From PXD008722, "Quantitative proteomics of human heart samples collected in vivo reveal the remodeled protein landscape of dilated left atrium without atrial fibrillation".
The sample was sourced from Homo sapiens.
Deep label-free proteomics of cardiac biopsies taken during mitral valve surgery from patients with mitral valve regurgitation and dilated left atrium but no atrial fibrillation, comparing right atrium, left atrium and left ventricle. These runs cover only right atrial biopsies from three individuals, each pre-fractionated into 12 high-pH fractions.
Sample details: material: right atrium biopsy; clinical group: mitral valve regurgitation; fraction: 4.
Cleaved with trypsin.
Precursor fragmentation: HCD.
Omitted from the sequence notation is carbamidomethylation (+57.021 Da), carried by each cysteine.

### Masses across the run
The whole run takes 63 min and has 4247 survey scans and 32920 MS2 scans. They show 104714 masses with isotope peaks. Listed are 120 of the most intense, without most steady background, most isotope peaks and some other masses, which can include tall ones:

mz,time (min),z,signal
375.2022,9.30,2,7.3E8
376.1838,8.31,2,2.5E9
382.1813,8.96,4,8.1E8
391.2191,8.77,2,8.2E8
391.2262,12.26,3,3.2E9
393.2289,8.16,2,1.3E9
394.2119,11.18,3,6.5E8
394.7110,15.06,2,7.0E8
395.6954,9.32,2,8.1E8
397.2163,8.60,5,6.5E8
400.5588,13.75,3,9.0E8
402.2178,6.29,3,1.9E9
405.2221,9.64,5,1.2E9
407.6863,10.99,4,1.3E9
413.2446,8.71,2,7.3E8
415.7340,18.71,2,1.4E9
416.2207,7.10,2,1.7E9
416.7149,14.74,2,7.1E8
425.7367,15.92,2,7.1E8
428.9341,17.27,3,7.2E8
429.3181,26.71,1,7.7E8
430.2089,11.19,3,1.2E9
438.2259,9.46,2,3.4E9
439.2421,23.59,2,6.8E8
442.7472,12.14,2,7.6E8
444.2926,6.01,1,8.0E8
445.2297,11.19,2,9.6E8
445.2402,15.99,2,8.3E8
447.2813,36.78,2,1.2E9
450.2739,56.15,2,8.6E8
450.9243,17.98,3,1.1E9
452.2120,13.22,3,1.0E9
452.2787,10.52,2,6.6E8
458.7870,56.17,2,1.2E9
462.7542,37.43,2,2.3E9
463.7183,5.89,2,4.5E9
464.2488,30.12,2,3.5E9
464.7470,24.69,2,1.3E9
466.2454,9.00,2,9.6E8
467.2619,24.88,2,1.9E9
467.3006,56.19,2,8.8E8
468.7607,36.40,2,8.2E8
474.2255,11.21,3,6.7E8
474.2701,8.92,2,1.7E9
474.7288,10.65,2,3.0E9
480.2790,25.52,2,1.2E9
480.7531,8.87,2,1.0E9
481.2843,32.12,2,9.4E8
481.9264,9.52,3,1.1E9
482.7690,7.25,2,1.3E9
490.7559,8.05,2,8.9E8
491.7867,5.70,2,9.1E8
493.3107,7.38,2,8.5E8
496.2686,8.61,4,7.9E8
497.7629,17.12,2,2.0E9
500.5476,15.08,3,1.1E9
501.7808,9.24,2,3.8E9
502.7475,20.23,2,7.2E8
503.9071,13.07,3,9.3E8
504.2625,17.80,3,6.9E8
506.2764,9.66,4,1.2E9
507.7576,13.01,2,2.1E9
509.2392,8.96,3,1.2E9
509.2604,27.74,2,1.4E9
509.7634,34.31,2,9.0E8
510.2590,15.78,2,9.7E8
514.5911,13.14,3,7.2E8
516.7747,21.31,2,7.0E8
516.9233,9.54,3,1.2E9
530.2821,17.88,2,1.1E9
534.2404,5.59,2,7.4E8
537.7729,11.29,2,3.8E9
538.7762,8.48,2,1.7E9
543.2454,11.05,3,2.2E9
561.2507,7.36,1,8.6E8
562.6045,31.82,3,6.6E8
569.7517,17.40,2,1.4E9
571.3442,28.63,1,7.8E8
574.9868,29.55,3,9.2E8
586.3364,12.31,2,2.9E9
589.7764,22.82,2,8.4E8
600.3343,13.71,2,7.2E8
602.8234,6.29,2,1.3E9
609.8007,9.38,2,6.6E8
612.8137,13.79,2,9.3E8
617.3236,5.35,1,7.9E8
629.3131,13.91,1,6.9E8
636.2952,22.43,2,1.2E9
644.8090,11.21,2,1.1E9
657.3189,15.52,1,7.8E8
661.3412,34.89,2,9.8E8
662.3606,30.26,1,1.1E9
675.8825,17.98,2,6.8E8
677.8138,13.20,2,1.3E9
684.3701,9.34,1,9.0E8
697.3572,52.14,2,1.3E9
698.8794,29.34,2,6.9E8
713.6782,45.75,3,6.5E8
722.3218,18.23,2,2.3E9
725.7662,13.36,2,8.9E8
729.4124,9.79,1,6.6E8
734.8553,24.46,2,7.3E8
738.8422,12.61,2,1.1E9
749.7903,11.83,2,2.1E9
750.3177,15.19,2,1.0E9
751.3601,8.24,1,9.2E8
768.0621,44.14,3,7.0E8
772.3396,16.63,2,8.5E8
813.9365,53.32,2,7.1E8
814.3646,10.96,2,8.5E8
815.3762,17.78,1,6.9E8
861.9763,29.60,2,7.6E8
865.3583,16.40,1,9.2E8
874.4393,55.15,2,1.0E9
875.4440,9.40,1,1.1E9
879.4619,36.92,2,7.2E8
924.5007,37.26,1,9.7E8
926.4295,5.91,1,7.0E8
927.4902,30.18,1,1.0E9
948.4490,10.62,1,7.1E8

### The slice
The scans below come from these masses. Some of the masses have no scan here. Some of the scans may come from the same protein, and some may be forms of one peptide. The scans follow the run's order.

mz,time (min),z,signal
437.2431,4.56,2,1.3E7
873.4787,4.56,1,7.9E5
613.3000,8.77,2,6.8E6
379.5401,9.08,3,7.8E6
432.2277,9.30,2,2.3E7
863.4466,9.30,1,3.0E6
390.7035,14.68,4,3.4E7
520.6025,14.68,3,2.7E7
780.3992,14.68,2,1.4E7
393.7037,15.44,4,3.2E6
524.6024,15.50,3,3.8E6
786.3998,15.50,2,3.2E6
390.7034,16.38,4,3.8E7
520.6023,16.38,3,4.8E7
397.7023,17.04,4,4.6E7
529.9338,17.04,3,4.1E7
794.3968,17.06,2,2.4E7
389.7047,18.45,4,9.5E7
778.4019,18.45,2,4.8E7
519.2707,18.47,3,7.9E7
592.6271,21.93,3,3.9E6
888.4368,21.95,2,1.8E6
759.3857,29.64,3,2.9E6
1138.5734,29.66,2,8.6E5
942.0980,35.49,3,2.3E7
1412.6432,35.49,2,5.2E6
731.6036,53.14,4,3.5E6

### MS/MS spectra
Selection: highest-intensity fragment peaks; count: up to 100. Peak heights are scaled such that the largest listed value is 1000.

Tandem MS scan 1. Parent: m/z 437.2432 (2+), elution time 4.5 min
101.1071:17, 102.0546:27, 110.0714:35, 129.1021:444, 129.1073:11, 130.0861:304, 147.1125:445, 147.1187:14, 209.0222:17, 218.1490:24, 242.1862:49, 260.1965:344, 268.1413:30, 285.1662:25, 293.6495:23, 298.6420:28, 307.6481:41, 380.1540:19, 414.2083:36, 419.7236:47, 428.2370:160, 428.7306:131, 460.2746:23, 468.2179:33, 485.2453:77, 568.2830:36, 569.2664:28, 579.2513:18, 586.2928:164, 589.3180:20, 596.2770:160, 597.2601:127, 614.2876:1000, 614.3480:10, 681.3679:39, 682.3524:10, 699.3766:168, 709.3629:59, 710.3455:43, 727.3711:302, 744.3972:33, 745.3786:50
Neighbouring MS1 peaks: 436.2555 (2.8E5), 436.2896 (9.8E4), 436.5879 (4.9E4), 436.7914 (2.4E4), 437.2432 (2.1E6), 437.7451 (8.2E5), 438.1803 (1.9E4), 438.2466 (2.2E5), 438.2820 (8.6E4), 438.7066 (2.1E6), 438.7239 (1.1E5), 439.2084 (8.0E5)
Sequence: QREAELK (prob. 99%)
Identified fragments:
mz,ion
147.1125,y1+
260.1965,y2+
460.2746,y4+
589.3180,y5+
285.1662,b2+
414.2083,b3+
485.2453,b4+
614.2876,b5+
307.6481,b5++
727.3711,b6+
129.1021,y1-H2O+
130.0861,y1-NH3+
242.1862,y2-H2O+
268.1413,b2-NH3+
468.2179,b4-NH3+
596.2770,b5-H2O+
597.2601,b5-NH3+
298.6420,b5-H2O++
709.3629,b6-H2O+
710.3455,b6-NH3+
586.2928,a5+
699.3766,a6+
428.2370,prec-H2O++
428.7306,prec-NH3++
101.1071,imm. K
102.0546,imm. E

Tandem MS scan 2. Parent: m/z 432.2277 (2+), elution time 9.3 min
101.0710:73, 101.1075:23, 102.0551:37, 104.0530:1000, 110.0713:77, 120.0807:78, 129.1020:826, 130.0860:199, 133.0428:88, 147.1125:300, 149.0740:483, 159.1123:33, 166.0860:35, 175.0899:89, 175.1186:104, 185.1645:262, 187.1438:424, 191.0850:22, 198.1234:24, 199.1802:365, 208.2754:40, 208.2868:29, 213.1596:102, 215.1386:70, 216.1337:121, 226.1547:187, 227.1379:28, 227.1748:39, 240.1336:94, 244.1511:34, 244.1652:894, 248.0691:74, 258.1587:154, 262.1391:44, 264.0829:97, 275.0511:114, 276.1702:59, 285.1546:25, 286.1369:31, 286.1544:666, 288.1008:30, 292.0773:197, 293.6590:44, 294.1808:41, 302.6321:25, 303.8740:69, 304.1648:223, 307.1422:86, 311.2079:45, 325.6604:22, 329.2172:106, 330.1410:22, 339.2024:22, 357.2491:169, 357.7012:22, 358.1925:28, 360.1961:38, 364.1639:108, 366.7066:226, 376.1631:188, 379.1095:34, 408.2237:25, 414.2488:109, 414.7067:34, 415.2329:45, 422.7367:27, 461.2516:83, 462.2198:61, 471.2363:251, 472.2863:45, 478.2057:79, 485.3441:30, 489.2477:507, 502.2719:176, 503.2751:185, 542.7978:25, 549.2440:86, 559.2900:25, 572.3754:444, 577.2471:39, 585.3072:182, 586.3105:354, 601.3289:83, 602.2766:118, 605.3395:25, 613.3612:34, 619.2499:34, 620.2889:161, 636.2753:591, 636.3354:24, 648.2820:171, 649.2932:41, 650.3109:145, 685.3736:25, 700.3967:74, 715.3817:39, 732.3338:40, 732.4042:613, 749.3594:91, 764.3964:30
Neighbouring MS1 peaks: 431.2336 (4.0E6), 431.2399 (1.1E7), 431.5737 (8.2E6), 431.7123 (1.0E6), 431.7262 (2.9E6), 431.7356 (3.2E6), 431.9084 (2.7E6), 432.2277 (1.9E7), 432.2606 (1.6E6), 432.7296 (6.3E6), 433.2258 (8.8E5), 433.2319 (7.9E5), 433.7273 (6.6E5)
Sequence: MCSKLPK (prob. 99%)
Identified fragments:
mz,ion
147.1125,y1+
244.1652,y2+
357.2491,y3+
485.3441,y4+
572.3754,y5+
732.4042,y6+
366.7066,y6++
292.0773,b2+
379.1095,b3+
620.2889,b5+
129.1020,y1-H2O+
130.0860,y1-NH3+
226.1547,y2-H2O+
227.1379,y2-NH3+
715.3817,y6-NH3+
357.7012,y6-H2O++
358.1925,y6-NH3++
602.2766,b5-H2O+
264.0829,a2+
311.2079,int. SKL-H2O
329.2172,int. SKL
376.1631,int. CSK
489.2477,int. CSKL
101.1075,imm. K
104.0530,imm. M
133.0428,imm. C(cam)

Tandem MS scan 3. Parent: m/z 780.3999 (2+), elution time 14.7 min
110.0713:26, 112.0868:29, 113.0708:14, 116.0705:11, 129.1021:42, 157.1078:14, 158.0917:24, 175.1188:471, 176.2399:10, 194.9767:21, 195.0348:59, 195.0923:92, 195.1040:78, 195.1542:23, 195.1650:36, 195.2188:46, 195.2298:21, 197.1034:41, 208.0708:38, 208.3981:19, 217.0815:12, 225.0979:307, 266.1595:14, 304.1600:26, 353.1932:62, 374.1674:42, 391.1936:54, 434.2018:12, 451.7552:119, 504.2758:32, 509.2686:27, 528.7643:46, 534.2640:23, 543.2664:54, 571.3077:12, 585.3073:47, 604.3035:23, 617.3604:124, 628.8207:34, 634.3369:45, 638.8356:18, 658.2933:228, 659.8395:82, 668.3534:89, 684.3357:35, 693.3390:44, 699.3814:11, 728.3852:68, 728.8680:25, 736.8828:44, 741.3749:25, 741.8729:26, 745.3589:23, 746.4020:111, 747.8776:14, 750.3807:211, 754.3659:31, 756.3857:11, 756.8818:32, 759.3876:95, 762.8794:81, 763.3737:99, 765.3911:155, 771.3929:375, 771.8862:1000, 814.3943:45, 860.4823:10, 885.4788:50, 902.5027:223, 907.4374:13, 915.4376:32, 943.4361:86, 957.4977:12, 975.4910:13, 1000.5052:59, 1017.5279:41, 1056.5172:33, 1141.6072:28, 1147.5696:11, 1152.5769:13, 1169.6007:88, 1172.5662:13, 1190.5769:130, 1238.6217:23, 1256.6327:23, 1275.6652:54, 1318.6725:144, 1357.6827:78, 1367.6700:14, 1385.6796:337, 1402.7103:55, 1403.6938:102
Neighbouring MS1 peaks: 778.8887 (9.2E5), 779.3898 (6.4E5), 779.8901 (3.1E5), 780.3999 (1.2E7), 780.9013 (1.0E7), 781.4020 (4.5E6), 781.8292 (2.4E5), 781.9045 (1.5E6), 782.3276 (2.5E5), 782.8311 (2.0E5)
Sequence: SHKW(kyn)DRELISER (prob. 90%)
Identified fragments:
mz,ion
175.1188,y1+
304.1600,y2+
391.1936,y3+
504.2758,y4+
617.3604,y5+
746.4020,y6+
902.5027,y7+
451.7552,y7++
1017.5279,y8+
509.2686,y8++
604.3035,y9++
668.3534,y10++
736.8828,y11++
225.0979,b2+
353.1932,b3+
543.2664,b4+
658.2933,b5+
814.3943,b6+
943.4361,b7+
1056.5172,b8+
528.7643,b8++
1169.6007,b9+
585.3073,b9++
1256.6327,b10+
628.8207,b10++
1385.6796,b11+
693.3390,b11++
157.1078,y1-H2O+
158.0917,y1-NH3+
374.1674,y3-NH3+
728.3852,y6-H2O+
885.4788,y7-NH3+
1000.5052,y8-NH3+
1190.5769,y9-NH3+
1318.6725,y10-NH3+
659.8395,y10-NH3++
1152.5769,b9-NH3+
1238.6217,b10-H2O+
1367.6700,b11-H2O+
684.3357,b11-H2O++
197.1034,a2+
915.4376,a7+
1141.6072,a9+
1357.6827,a11+
771.3929,prec-H2O++
771.8862,prec-NH3++
217.0815,int. SE
266.1595,int. HK
434.2018,int. KW(kyn)D
110.0713,imm. H
112.0868,imm. R-NH3

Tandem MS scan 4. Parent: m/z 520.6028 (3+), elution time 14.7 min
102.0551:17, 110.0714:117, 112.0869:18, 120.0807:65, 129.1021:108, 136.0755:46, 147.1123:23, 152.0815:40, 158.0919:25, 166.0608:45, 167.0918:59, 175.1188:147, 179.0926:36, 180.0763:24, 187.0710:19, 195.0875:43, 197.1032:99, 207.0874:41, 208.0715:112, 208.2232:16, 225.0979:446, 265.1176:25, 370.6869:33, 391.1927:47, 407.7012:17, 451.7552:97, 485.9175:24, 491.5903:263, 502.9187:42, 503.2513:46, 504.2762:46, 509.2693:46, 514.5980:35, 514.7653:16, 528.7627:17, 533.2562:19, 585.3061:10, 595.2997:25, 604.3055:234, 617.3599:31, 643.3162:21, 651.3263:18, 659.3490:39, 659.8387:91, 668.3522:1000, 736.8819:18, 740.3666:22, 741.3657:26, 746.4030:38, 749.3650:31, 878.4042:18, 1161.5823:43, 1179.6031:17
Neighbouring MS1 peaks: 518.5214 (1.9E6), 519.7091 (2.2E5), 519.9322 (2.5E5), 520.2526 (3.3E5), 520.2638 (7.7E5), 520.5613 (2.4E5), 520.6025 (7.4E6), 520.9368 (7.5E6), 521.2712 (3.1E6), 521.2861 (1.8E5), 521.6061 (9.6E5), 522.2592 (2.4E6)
Same neutral mass as scan 3, in a different charge state and at about the same time. Shared peaks include scan 3's y4+, y5+, y6+, y7++, y8++, y9++, y10++ and y11++.
Sequence: SHKW(kyn)DRELISER (prob. 90%)
Identified fragments:
mz,ion
175.1188,y1+
391.1927,y3+
504.2762,y4+
617.3599,y5+
746.4030,y6+
451.7552,y7++
509.2693,y8++
604.3055,y9++
668.3522,y10++
736.8819,y11++
491.5903,y11+++
225.0979,b2+
407.7012,b6++
528.7627,b8++
585.3061,b9++
158.0919,y1-NH3+
595.2997,y9-H2O++
659.3490,y10-H2O++
659.8387,y10-NH3++
207.0874,b2-H2O+
197.1032,a2+
514.5980,prec-H2O+++
102.0551,imm. E
110.0714,imm. H
112.0869,imm. R-NH3

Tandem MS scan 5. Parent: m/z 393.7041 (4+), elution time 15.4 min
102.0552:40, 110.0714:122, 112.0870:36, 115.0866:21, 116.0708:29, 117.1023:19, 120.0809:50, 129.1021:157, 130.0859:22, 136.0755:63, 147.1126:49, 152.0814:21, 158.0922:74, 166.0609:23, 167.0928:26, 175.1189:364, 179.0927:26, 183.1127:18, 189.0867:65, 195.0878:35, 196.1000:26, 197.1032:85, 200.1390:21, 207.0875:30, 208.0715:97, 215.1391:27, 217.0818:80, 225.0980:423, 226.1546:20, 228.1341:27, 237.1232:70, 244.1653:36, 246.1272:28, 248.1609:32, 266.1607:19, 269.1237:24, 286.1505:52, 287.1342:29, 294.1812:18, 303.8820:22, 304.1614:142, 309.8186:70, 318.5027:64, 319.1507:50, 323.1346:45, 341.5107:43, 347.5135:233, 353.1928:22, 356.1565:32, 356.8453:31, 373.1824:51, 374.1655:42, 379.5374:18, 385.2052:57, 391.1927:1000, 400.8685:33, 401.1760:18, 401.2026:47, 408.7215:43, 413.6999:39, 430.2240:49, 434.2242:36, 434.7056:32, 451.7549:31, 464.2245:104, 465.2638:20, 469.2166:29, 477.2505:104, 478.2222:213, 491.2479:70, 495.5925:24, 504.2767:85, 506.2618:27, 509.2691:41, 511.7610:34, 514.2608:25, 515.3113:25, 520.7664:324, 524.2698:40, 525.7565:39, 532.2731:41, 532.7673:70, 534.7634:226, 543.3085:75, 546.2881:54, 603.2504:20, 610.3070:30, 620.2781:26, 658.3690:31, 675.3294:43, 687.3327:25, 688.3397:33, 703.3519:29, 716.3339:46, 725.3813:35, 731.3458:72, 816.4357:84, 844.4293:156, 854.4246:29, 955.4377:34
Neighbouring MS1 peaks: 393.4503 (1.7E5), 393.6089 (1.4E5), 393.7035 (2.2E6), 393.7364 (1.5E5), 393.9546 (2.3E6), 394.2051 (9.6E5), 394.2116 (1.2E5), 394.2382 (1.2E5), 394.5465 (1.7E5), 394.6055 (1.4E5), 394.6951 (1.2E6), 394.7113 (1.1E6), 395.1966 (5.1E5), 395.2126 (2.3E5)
Relative to scan 4, this peptide measures about 12.00 Da heavier. Shared peaks include that scan's b2+, y1+, y3+, y4+, y7++ and y8++. Moved by the same mass, divided by the ion's charge: scan 4's b6++ to 413.6999, b8++ to 534.7634, y9++ to 610.3070, y11+++ to 495.5925.
Sequence: SHKW(ox)DRELISER (prob. 90%)
Identified fragments:
mz,ion
175.1189,y1+
304.1614,y2+
391.1927,y3+
196.1000,y3++
504.2767,y4+
451.7549,y7++
509.2691,y8++
610.3070,y9++
495.5925,y11+++
225.0980,b2+
353.1928,b3+
413.6999,b6++
955.4377,b7+
478.2222,b7++
319.1507,b7+++
534.7634,b8++
356.8453,b8+++
158.0922,y1-NH3+
286.1505,y2-H2O+
287.1342,y2-NH3+
373.1824,y3-H2O+
374.1655,y3-NH3+
207.0875,b2-H2O+
469.2166,b7-H2O++
525.7565,b8-H2O++
197.1032,a2+
189.0867,int. SE-CO
217.0818,int. SE
266.1607,int. HK
401.1760,int. DRE
514.2608,int. DREL
603.2504,int. W(ox)DRE
102.0552,imm. E
110.0714,imm. H
112.0870,imm. R-NH3

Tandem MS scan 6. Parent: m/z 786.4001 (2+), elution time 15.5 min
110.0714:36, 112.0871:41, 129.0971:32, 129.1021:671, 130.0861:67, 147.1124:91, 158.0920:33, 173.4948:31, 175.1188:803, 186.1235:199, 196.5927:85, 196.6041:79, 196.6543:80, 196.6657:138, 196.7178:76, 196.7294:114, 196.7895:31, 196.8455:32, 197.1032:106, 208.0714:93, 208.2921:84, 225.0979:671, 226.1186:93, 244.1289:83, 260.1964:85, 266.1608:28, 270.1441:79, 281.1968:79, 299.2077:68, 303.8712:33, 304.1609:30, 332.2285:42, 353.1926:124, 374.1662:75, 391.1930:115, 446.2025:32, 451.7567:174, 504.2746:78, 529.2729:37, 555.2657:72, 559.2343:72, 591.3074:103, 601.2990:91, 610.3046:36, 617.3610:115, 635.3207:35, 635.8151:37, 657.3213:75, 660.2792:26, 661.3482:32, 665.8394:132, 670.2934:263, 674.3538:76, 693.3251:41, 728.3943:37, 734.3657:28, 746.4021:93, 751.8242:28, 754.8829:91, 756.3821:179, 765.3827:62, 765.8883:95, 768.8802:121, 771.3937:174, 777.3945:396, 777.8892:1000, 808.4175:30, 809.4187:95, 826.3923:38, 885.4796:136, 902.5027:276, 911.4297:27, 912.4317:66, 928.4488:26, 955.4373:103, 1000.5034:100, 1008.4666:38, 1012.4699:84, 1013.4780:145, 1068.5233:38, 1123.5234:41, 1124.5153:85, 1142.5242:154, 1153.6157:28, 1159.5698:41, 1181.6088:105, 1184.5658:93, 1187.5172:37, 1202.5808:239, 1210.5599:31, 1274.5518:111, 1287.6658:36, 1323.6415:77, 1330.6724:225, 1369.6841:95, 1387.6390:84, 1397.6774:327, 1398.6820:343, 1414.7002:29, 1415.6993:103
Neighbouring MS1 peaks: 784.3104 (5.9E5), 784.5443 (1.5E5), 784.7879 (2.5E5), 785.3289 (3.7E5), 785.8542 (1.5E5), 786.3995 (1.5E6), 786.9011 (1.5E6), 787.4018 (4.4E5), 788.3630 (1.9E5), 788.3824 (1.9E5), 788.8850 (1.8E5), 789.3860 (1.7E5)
Same neutral mass as scan 5, in a different charge state and at about the same time. Recurring here: that scan's b3+, b7+, y1+, y2+, y3+, y4+, y7++ and y9++.
Sequence: SHKW(ox)DRELISER (prob. 90%)
Identified fragments:
mz,ion
175.1188,y1+
304.1609,y2+
391.1930,y3+
504.2746,y4+
617.3610,y5+
746.4021,y6+
902.5027,y7+
451.7567,y7++
610.3046,y9++
674.3538,y10++
225.0979,b2+
353.1926,b3+
555.2657,b4+
670.2934,b5+
826.3923,b6+
955.4373,b7+
1068.5233,b8+
1181.6088,b9+
591.3074,b9++
1397.6774,b11+
158.0920,y1-NH3+
374.1662,y3-NH3+
728.3943,y6-H2O+
885.4796,y7-NH3+
1000.5034,y8-NH3+
1202.5808,y9-NH3+
601.2990,y9-H2O++
1330.6724,y10-NH3+
665.8394,y10-NH3++
734.3657,y11-NH3++
197.1032,a2+
1153.6157,a9+
1369.6841,a11+
777.3945,prec-H2O++
777.8892,prec-NH3++
266.1608,int. HK
446.2025,int. KW(ox)D
110.0714,imm. H
112.0871,imm. R-NH3
1398.6820,b11+ isotope

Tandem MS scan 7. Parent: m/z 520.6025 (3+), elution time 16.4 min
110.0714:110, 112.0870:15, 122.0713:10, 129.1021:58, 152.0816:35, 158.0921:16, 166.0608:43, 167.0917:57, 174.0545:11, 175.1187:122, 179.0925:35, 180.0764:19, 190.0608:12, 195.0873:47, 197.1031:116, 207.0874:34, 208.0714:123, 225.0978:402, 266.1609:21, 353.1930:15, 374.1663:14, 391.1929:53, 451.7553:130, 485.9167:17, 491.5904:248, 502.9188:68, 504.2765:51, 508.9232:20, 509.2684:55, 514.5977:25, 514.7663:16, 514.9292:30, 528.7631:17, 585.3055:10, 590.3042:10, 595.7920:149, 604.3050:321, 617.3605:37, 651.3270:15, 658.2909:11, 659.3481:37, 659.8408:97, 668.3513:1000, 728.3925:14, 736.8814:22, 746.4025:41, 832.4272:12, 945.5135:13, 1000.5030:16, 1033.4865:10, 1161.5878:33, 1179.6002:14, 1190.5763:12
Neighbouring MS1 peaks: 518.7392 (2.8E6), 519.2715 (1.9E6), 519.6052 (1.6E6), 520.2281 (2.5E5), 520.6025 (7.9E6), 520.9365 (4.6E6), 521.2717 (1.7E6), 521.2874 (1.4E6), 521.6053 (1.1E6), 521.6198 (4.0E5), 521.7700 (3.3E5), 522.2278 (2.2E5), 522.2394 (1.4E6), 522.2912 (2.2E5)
Same neutral mass as scan 3, in a different charge state, but 2 min later. Recurring here: that scan's y4+, y5+, y6+, y7++, y8++, y9++, y10++ and y11++.
Sequence: SHKW(kyn)DRELISER (prob. 90%)
Identified fragments:
mz,ion
175.1187,y1+
391.1929,y3+
504.2765,y4+
617.3605,y5+
746.4025,y6+
451.7553,y7++
509.2684,y8++
604.3050,y9++
668.3513,y10++
736.8814,y11++
491.5904,y11+++
225.0978,b2+
353.1930,b3+
658.2909,b5+
528.7631,b8++
585.3055,b9++
158.0921,y1-NH3+
374.1663,y3-NH3+
728.3925,y6-H2O+
1000.5030,y8-NH3+
1190.5763,y9-NH3+
595.7920,y9-NH3++
659.3481,y10-H2O++
659.8408,y10-NH3++
207.0874,b2-H2O+
197.1031,a2+
514.5977,prec-H2O+++
514.9292,prec-NH3+++
266.1609,int. HK
590.3042,int. KW(kyn)DR
110.0714,imm. H
112.0870,imm. R-NH3

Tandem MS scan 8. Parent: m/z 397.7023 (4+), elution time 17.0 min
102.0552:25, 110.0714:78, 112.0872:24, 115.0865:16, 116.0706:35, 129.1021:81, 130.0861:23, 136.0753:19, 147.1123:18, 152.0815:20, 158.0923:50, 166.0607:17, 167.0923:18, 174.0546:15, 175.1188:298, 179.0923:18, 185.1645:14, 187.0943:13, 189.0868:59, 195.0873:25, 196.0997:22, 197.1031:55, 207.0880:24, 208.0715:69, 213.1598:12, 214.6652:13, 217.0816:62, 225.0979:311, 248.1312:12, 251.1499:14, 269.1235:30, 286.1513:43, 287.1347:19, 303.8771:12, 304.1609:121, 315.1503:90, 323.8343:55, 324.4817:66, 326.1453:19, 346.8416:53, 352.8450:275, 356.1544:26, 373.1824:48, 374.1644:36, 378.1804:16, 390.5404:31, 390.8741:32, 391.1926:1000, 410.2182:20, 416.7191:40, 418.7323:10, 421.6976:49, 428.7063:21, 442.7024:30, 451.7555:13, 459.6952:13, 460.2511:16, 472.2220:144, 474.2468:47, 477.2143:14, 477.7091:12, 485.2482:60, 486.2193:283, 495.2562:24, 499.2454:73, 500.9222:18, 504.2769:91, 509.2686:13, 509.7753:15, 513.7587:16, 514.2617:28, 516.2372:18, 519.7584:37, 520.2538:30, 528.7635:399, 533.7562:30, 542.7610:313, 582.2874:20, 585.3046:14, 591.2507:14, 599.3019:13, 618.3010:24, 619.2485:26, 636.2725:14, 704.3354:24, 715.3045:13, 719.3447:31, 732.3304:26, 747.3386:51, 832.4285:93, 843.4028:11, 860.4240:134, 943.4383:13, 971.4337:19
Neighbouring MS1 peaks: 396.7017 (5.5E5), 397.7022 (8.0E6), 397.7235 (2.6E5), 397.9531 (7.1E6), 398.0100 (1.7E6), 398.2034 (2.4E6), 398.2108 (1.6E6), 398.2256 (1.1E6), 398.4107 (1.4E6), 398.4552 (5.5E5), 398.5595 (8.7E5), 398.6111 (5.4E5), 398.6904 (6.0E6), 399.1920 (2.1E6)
Compared with scan 5, this peptide measures about 15.99 Da heavier. Shared peaks include scan 5's b2+, y1+, y2+, y3+, y3++, y4+, y7++ and y8++. Moved by the same mass, divided by the ion's charge: that scan's b6++ to 421.6976, b7+ to 971.4337, b7++ to 486.2193, b7+++ to 324.4817, b8++ to 542.7610.
Sequence: SHKW(diox)DRELISER (prob. 90%)
Identified fragments:
mz,ion
175.1188,y1+
304.1609,y2+
391.1926,y3+
196.0997,y3++
504.2769,y4+
451.7555,y7++
509.2686,y8++
618.3010,y9++
500.9222,y11+++
225.0979,b2+
421.6976,b6++
971.4337,b7+
486.2193,b7++
324.4817,b7+++
542.7610,b8++
599.3019,b9++
158.0923,y1-NH3+
286.1513,y2-H2O+
287.1347,y2-NH3+
373.1824,y3-H2O+
374.1644,y3-NH3+
187.0943,y3-H2O++
207.0880,b2-H2O+
477.2143,b7-H2O++
477.7091,b7-NH3++
533.7562,b8-H2O++
197.1031,a2+
943.4383,a7+
189.0868,int. SE-CO
217.0816,int. SE
514.2617,int. DREL
619.2485,int. W(diox)DRE
102.0552,imm. E
110.0714,imm. H
112.0872,imm. R-NH3
509.7753,y8++ isotope

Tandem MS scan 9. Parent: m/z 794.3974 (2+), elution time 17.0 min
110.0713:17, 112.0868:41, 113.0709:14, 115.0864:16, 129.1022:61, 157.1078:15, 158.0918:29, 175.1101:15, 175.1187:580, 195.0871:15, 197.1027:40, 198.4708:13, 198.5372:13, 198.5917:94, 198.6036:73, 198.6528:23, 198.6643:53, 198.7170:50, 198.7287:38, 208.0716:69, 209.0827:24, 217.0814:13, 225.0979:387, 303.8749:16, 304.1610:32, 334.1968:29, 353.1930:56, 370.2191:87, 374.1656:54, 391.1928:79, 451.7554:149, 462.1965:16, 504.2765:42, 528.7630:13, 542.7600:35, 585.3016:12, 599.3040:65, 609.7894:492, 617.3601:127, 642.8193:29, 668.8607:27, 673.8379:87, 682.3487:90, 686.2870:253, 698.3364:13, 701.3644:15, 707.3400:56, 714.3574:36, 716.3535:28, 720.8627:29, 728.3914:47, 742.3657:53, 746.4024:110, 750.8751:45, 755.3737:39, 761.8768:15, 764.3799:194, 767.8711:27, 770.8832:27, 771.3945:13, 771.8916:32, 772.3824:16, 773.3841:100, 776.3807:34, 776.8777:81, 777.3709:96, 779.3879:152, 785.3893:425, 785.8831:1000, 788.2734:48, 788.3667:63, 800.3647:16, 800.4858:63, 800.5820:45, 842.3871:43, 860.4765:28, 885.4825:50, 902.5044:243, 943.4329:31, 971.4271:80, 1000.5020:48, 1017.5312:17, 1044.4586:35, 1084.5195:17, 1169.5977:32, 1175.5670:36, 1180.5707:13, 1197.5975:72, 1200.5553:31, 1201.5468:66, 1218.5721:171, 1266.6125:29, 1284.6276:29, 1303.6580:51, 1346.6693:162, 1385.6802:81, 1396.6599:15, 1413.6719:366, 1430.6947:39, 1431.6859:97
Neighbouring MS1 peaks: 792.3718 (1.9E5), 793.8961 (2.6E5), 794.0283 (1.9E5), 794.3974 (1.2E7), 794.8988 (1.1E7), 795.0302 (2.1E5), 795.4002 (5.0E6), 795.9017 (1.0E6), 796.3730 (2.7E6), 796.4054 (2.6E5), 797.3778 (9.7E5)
The same neutral mass as scan 8, in a different charge state and at about the same time. Recurring here: that scan's b7+, b8++, b9++, y1+, y2+, y3+, y4+ and y7++.
Sequence: SHKW(diox)DRELISER (prob. 90%)
Identified fragments:
mz,ion
175.1187,y1+
304.1610,y2+
391.1928,y3+
504.2765,y4+
617.3601,y5+
746.4024,y6+
902.5044,y7+
451.7554,y7++
1017.5312,y8+
682.3487,y10++
750.8751,y11++
225.0979,b2+
353.1930,b3+
686.2870,b5+
842.3871,b6+
971.4271,b7+
1084.5195,b8+
542.7600,b8++
1197.5975,b9+
599.3040,b9++
1284.6276,b10+
642.8193,b10++
1413.6719,b11+
707.3400,b11++
157.1078,y1-H2O+
158.0918,y1-NH3+
374.1656,y3-NH3+
728.3914,y6-H2O+
885.4825,y7-NH3+
1000.5020,y8-NH3+
1218.5721,y9-NH3+
609.7894,y9-NH3++
1346.6693,y10-NH3+
673.8379,y10-NH3++
742.3657,y11-NH3++
1180.5707,b9-NH3+
1266.6125,b10-H2O+
698.3364,b11-H2O++
197.1027,a2+
943.4329,a7+
1169.5977,a9+
1385.6802,a11+
785.3893,prec-H2O++
785.8831,prec-NH3++
217.0814,int. SE
462.1965,int. KW(diox)D
110.0713,imm. H
112.0868,imm. R-NH3

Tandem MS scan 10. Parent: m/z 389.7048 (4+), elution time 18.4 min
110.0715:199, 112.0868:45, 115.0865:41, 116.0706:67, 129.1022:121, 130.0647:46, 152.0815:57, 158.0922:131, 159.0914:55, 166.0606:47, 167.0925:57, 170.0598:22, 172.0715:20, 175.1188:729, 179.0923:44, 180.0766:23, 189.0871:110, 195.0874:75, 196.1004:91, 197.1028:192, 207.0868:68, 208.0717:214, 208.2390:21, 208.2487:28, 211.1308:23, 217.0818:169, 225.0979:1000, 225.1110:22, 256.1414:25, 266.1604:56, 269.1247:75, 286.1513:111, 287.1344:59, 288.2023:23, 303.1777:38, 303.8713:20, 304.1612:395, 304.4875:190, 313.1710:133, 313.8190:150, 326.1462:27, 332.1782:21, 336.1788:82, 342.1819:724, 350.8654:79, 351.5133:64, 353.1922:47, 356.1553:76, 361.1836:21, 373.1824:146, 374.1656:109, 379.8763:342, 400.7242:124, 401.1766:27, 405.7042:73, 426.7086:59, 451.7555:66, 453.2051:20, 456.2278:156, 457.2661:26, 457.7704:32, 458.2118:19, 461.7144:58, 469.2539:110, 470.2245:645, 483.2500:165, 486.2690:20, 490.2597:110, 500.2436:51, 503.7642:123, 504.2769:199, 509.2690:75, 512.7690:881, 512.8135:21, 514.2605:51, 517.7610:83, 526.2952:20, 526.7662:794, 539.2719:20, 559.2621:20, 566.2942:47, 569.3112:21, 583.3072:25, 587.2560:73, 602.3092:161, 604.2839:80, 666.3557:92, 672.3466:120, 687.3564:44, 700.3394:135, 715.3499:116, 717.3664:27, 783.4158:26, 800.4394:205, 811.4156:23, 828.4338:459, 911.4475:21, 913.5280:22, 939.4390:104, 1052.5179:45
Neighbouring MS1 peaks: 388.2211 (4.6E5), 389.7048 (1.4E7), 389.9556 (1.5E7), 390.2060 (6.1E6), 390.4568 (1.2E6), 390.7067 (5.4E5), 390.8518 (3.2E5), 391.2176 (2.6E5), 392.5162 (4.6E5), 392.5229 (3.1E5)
Against scan 3, the neutral mass is about 4.00 Da lighter. Recurring here: scan 3's b2+, b3+, y1+, y2+, y4+, y7++ and y8++. Moved by the same mass, divided by the ion's charge: scan 3's b4+ to 539.2719, b7+ to 939.4390, b8+ to 1052.5179, b8++ to 526.7662, b9++ to 583.3072.
Sequence: SHKWDRELISER (prob. 99%)
Identified fragments:
mz,ion
175.1188,y1+
304.1612,y2+
196.1004,y3++
504.2769,y4+
451.7555,y7++
509.2690,y8++
602.3092,y9++
666.3557,y10++
490.2597,y11+++
225.0979,b2+
353.1922,b3+
539.2719,b4+
405.7042,b6++
939.4390,b7+
470.2245,b7++
313.8190,b7+++
1052.5179,b8+
526.7662,b8++
351.5133,b8+++
583.3072,b9++
158.0922,y1-NH3+
286.1513,y2-H2O+
287.1344,y2-NH3+
373.1824,y3-H2O+
374.1656,y3-NH3+
486.2690,y4-H2O+
207.0868,b2-H2O+
461.7144,b7-NH3++
517.7610,b8-H2O++
197.1028,a2+
911.4475,a7+
189.0871,int. SE-CO
217.0818,int. SE
266.1604,int. HK
401.1766,int. DRE
458.2118,int. WDR
514.2605,int. DREL
587.2560,int. WDRE
110.0715,imm. H
112.0868,imm. R-NH3
159.0914,imm. W

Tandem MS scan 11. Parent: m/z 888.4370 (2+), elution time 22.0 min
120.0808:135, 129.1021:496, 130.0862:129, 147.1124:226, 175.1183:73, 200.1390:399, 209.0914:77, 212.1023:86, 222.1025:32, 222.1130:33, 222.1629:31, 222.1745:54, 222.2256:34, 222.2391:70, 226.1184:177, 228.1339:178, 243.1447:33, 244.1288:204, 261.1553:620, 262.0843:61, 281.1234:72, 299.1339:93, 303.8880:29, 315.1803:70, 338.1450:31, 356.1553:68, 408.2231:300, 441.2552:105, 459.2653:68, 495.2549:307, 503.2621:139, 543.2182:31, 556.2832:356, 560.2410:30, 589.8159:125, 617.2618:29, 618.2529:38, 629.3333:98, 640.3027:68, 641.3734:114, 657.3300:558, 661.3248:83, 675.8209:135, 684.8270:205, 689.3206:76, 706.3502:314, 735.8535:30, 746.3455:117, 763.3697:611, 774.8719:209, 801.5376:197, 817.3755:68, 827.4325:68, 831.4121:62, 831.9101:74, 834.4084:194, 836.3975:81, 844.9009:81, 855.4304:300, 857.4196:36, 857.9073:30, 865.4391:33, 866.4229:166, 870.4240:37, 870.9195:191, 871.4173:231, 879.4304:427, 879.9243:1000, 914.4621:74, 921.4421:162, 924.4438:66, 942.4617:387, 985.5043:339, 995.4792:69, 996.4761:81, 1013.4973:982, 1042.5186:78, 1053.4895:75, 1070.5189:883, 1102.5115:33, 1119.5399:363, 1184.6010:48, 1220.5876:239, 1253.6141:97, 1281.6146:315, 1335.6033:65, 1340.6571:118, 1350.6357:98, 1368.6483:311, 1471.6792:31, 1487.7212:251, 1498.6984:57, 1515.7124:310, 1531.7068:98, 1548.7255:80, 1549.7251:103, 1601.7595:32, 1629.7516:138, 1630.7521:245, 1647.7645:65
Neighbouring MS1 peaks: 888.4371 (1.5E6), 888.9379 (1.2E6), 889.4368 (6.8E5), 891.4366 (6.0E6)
Sequence: NIGRDTPTSAGPNSFNK (prob. 99%)
Identified fragments:
mz,ion
147.1124,y1+
261.1553,y2+
408.2231,y3+
495.2549,y4+
706.3502,y6+
763.3697,y7+
834.4084,y8+
921.4421,y9+
1119.5399,y11+
1220.5876,y12+
1335.6033,y13+
1548.7255,y15+
774.8719,y15++
831.4121,y16++
228.1339,b2+
441.2552,b4+
556.2832,b5+
657.3300,b6+
855.4304,b8+
942.4617,b9+
1013.4973,b10+
1070.5189,b11+
1281.6146,b13+
1368.6483,b14+
684.8270,b14++
1515.7124,b15+
1629.7516,b16+
129.1021,y1-H2O+
130.0862,y1-NH3+
243.1447,y2-H2O+
244.1288,y2-NH3+
689.3206,y6-NH3+
746.3455,y7-NH3+
817.3755,y8-NH3+
1102.5115,y11-NH3+
1531.7068,y15-NH3+
640.3027,b6-NH3+
924.4438,b9-H2O+
995.4792,b10-H2O+
996.4761,b10-NH3+
1053.4895,b11-NH3+
1350.6357,b14-H2O+
675.8209,b14-H2O++
1498.6984,b15-NH3+
200.1390,a2+
629.3333,a6+
827.4325,a8+
914.4621,a9+
985.5043,a10+
1042.5186,a11+
1253.6141,a13+
1340.6571,a14+
1487.7212,a15+
1601.7595,a16+
879.4304,prec-H2O++
879.9243,prec-NH3++
212.1023,int. PN
226.1184,int. AGP
281.1234,int. PNS-H2O
299.1339,int. PNS
356.1553,int. GPNS
560.2410,int. PNSFN
120.0808,imm. F
831.9101,y16++ isotope
1549.7251,y15+ isotope
1630.7521,b16+ isotope

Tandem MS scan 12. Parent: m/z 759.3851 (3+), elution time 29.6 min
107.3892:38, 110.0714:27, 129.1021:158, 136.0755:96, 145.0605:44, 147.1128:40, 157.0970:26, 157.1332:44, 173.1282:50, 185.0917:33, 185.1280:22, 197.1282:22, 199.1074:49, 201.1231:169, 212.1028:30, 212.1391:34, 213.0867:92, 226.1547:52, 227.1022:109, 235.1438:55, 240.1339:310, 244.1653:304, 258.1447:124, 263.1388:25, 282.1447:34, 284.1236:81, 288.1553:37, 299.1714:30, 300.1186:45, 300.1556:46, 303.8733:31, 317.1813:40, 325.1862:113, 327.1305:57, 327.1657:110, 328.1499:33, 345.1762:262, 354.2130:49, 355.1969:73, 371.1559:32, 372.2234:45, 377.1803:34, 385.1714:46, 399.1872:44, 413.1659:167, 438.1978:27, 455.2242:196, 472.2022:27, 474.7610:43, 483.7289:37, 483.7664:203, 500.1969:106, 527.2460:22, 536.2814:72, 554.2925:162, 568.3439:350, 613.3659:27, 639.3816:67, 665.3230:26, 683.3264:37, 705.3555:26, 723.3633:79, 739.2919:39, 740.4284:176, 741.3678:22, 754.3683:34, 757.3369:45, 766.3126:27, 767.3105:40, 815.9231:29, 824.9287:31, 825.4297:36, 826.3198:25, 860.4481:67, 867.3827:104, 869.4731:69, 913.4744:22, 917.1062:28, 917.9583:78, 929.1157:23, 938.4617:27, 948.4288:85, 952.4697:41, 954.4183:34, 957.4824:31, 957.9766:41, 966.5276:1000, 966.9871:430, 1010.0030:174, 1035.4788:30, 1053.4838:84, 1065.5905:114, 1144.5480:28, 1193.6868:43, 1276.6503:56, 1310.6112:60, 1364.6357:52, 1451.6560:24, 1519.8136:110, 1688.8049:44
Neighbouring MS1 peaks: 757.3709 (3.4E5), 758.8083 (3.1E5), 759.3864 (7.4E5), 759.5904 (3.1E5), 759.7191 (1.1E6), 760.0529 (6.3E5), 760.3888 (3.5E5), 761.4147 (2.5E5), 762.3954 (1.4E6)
Sequence: GSISPDAEPNDKVPETAPVQPK (prob. 99%)
Identified fragments:
mz,ion
147.1128,y1+
244.1653,y2+
372.2234,y3+
568.3439,y5+
639.3816,y6+
740.4284,y7+
869.4731,y8+
966.5276,y9+
483.7664,y9++
1065.5905,y10+
1193.6868,y11+
1519.8136,y14+
824.9287,y15++
860.4481,y16++
917.9583,y17++
1010.0030,y19++
145.0605,b2+
258.1447,b3+
345.1762,b4+
757.3369,b8+
1310.6112,b13+
129.1021,y1-H2O+
226.1547,y2-H2O+
354.2130,y3-H2O+
355.1969,y3-NH3+
474.7610,y9-H2O++
815.9231,y15-H2O++
957.4824,y18-H2O++
957.9766,y18-NH3++
240.1339,b3-H2O+
327.1657,b4-H2O+
317.1813,a4+
157.0970,int. SP-CO
173.1282,int. SI-CO
185.0917,int. SP
197.1282,int. VP
199.1074,int. EP-CO
201.1231,int. SI
212.1028,int. PN
213.0867,int. PD
227.1022,int. EP
284.1236,int. PDA
288.1553,int. SIS
300.1186,int. SPD
325.1862,int. PVQ
327.1305,int. PND
328.1499,int. PET
371.1559,int. SPDA
399.1872,int. PETA
413.1659,int. PDAE
455.2242,int. PNDK
554.2925,int. PNDKV
825.4297,y15++ isotope

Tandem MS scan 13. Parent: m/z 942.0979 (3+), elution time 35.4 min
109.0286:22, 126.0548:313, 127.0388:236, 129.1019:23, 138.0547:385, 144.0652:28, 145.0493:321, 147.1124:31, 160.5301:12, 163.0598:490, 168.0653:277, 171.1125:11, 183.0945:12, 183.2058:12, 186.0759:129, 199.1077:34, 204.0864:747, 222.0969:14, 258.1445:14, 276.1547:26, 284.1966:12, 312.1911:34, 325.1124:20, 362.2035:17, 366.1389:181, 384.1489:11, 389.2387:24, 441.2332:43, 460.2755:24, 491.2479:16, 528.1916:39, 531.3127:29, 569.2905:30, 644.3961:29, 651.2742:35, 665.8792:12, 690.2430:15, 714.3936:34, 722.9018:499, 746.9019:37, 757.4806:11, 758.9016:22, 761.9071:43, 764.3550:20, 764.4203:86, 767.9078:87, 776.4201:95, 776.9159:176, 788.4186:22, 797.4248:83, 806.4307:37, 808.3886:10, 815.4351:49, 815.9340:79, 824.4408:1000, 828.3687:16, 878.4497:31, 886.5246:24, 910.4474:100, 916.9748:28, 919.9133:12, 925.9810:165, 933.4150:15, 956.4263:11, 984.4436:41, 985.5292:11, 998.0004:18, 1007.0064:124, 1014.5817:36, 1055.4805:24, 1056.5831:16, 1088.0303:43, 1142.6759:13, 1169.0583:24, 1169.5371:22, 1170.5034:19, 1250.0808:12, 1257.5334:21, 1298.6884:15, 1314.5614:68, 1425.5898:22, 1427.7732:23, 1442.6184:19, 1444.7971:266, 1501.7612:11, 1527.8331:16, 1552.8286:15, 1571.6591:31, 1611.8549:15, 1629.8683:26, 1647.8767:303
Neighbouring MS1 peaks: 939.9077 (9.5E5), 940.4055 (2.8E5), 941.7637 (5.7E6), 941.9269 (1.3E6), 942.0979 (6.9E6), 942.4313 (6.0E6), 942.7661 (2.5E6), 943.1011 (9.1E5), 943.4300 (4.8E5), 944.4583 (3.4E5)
Sequence: N(HexNAc2Hex6)STKQEILAALEK at M+1 (prob. 90%)
Identified fragments:
mz,ion
147.1124,y1+
276.1547,y2+
389.2387,y3+
460.2755,y4+
531.3127,y5+
644.3961,y6+
757.4806,y7+
886.5246,y8+
1014.5817,y9+
1142.6759,y10+
665.8792,y12++
985.5292,b9+
1298.6884,b12+
129.1019,y1-H2O+
258.1445,y2-H2O+
138.0547,oxonium HexNAc fragment
144.0652,oxonium HexNAc fragment
168.0653,oxonium HexNAc-2H2O
186.0759,oxonium HexNAc-H2O
204.0864,oxonium HexNAc
366.1389,oxonium HexHexNAc
528.1916,oxonium Hex2HexNAc
722.9018,Y0++
824.4408,Y1++
925.9810,Y2++
1007.0064,Y3++
1088.0303,Y4++
1169.0583,Y5++
1444.7971,Y0+
1647.8767,Y1+

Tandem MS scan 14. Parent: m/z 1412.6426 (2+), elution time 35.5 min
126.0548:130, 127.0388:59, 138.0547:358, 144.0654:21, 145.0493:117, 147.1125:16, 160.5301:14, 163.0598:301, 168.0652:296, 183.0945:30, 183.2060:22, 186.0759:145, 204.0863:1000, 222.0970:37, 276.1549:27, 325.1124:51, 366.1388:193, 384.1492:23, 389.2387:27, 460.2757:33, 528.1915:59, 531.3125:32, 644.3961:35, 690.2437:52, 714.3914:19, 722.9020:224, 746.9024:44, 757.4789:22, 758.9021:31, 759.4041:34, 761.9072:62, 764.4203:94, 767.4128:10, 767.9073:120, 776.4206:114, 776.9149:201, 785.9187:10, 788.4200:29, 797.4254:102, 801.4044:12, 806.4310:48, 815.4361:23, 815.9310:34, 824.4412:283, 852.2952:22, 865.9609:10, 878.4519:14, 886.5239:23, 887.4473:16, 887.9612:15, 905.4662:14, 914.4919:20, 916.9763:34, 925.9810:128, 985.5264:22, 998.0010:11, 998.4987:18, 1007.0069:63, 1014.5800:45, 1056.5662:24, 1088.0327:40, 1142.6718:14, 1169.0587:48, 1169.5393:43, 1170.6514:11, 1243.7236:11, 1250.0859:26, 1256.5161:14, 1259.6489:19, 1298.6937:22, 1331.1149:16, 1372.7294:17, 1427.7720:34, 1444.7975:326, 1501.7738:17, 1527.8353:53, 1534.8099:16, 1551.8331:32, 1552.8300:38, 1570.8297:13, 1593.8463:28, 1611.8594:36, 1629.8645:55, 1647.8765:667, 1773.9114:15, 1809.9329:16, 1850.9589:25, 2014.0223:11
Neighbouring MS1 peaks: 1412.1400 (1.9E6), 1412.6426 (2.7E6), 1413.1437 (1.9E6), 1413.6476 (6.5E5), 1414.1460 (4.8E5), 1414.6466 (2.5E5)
Sequence: N(HexNAc2Hex6)STKQEILAALEK at M+1 (prob. 90%)
Identified fragments:
mz,ion
147.1125,y1+
276.1549,y2+
389.2387,y3+
460.2757,y4+
531.3125,y5+
644.3961,y6+
757.4789,y7+
886.5239,y8+
1014.5800,y9+
1142.6718,y10+
1243.7236,y11+
801.4044,b7+
914.4919,b8+
985.5264,b9+
1056.5662,b10+
1298.6937,b12+
138.0547,oxonium HexNAc fragment
144.0654,oxonium HexNAc fragment
168.0652,oxonium HexNAc-2H2O
186.0759,oxonium HexNAc-H2O
204.0863,oxonium HexNAc
366.1388,oxonium HexHexNAc
528.1915,oxonium Hex2HexNAc
722.9020,Y0++
824.4412,Y1++
925.9810,Y2++
1007.0069,Y3++
1088.0327,Y4++
1169.0587,Y5++
1444.7975,Y0+
1647.8765,Y1+
1850.9589,Y2+

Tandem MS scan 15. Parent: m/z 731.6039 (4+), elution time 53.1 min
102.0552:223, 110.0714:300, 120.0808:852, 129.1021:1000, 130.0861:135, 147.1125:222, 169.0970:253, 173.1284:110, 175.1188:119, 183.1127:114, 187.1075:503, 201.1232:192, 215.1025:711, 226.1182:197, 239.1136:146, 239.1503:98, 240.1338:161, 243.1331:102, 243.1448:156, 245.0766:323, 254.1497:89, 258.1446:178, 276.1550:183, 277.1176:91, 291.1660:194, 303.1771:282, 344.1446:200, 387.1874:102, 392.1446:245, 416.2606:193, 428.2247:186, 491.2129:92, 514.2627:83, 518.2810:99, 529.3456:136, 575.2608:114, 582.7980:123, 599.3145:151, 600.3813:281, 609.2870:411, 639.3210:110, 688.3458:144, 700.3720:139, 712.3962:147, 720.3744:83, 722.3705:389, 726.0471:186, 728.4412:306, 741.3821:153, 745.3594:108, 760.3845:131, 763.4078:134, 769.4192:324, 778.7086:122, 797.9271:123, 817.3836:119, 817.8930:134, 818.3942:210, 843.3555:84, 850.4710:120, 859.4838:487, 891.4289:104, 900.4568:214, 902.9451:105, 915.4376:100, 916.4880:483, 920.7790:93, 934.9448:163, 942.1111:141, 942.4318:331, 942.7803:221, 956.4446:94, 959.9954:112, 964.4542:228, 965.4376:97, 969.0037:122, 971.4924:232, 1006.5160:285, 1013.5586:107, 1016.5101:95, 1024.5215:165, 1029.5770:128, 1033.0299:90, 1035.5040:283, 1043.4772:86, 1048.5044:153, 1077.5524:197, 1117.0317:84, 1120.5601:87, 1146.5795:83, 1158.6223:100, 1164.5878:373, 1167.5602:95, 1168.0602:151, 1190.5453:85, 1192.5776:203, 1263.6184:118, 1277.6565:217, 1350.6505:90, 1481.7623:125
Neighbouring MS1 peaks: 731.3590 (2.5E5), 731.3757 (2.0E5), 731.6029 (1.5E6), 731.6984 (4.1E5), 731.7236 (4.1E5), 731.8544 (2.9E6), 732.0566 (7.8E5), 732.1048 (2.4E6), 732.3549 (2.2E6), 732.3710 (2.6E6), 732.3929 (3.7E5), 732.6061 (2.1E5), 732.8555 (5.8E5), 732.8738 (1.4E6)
Sequence: VDEFVTHNLSFDEINKAFELM(ox)HSGK (prob. 99%)
Identified fragments:
mz,ion
147.1125,y1+
291.1660,y3+
428.2247,y4+
575.2608,y5+
688.3458,y6+
817.3836,y7+
964.4542,y8+
639.3210,y11++
760.3845,y13++
817.8930,y14++
891.4289,y15++
934.9448,y16++
1048.5044,y18++
1117.0317,y19++
1167.5602,y20++
778.7086,y20+++
942.1111,y24+++
215.1025,b2+
344.1446,b3+
491.2129,b4+
942.4318,b8+
129.1021,y1-H2O+
130.0861,y1-NH3+
900.4568,y8-CH4SO+
971.4924,y9-CH4SO+
902.9451,y16-CH4SO++
1016.5101,y18-CH4SO++
187.1075,a2+
392.1446,int. DEF
102.0552,imm. E
110.0714,imm. H
120.0808,imm. F
818.3942,y14++ isotope
1168.0602,y20++ isotope
Looks chimeric with: ISADAM(ox)MQALLGAR, 2+, precursor 732.37. Ions: y1+ 175.1188, b2+ 201.1232, y3+ 303.1771, b4+ 387.1874, y4+ 416.2606, y5+ 529.3456, y6+ 600.3813, y7+ 728.4412, y8+ 859.4838, y9+ 1006.5160, y10+ 1077.5524, y11+ 1192.5776, y12+ 1263.6184, y13+ 1350.6505

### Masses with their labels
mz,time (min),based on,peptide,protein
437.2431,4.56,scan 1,QREAELK,ANKRD1
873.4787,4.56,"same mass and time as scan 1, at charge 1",QREAELK,ANKRD1
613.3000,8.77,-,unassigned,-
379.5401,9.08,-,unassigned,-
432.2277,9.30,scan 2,MCSKLPK,PSAP
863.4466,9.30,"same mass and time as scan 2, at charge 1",MCSKLPK,PSAP
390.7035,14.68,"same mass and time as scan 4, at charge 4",SHKW(kyn)DRELISER,HPX
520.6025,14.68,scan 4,SHKW(kyn)DRELISER,HPX
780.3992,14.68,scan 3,SHKW(kyn)DRELISER,HPX
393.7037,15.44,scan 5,SHKW(ox)DRELISER,HPX
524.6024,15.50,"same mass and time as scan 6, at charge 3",SHKW(ox)DRELISER,HPX
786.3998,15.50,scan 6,SHKW(ox)DRELISER,HPX
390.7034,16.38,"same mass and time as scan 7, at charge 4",SHKW(kyn)DRELISER,HPX
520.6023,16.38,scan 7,SHKW(kyn)DRELISER,HPX
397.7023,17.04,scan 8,SHKW(diox)DRELISER,HPX
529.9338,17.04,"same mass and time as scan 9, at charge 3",SHKW(diox)DRELISER,HPX
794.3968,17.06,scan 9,SHKW(diox)DRELISER,HPX
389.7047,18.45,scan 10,SHKWDRELISER,HPX
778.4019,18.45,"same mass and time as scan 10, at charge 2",SHKWDRELISER,HPX
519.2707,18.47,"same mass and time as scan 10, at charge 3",SHKWDRELISER,HPX
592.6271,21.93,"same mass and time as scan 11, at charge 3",NIGRDTPTSAGPNSFNK,PCNP
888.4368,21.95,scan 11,NIGRDTPTSAGPNSFNK,PCNP
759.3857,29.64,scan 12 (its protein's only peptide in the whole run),GSISPDAEPNDKVPETAPVQPK,FHOD3 (rests on one peptide)
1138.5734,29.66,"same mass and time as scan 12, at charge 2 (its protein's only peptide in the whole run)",GSISPDAEPNDKVPETAPVQPK,FHOD3 (rests on one peptide)
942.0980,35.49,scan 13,N(HexNAc2Hex6)STKQEILAALEK at M+1,PSAP
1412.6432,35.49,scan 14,N(HexNAc2Hex6)STKQEILAALEK at M+1,PSAP
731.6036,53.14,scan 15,VDEFVTHNLSFDEINKAFELM(ox)HSGK,ADH5

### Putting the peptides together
- Scans 2, 13 and 14: 2 peptides of Prosaposin (PSAP, P07602). These scans cover residues 345-351 and 426-438 of its 524 residues.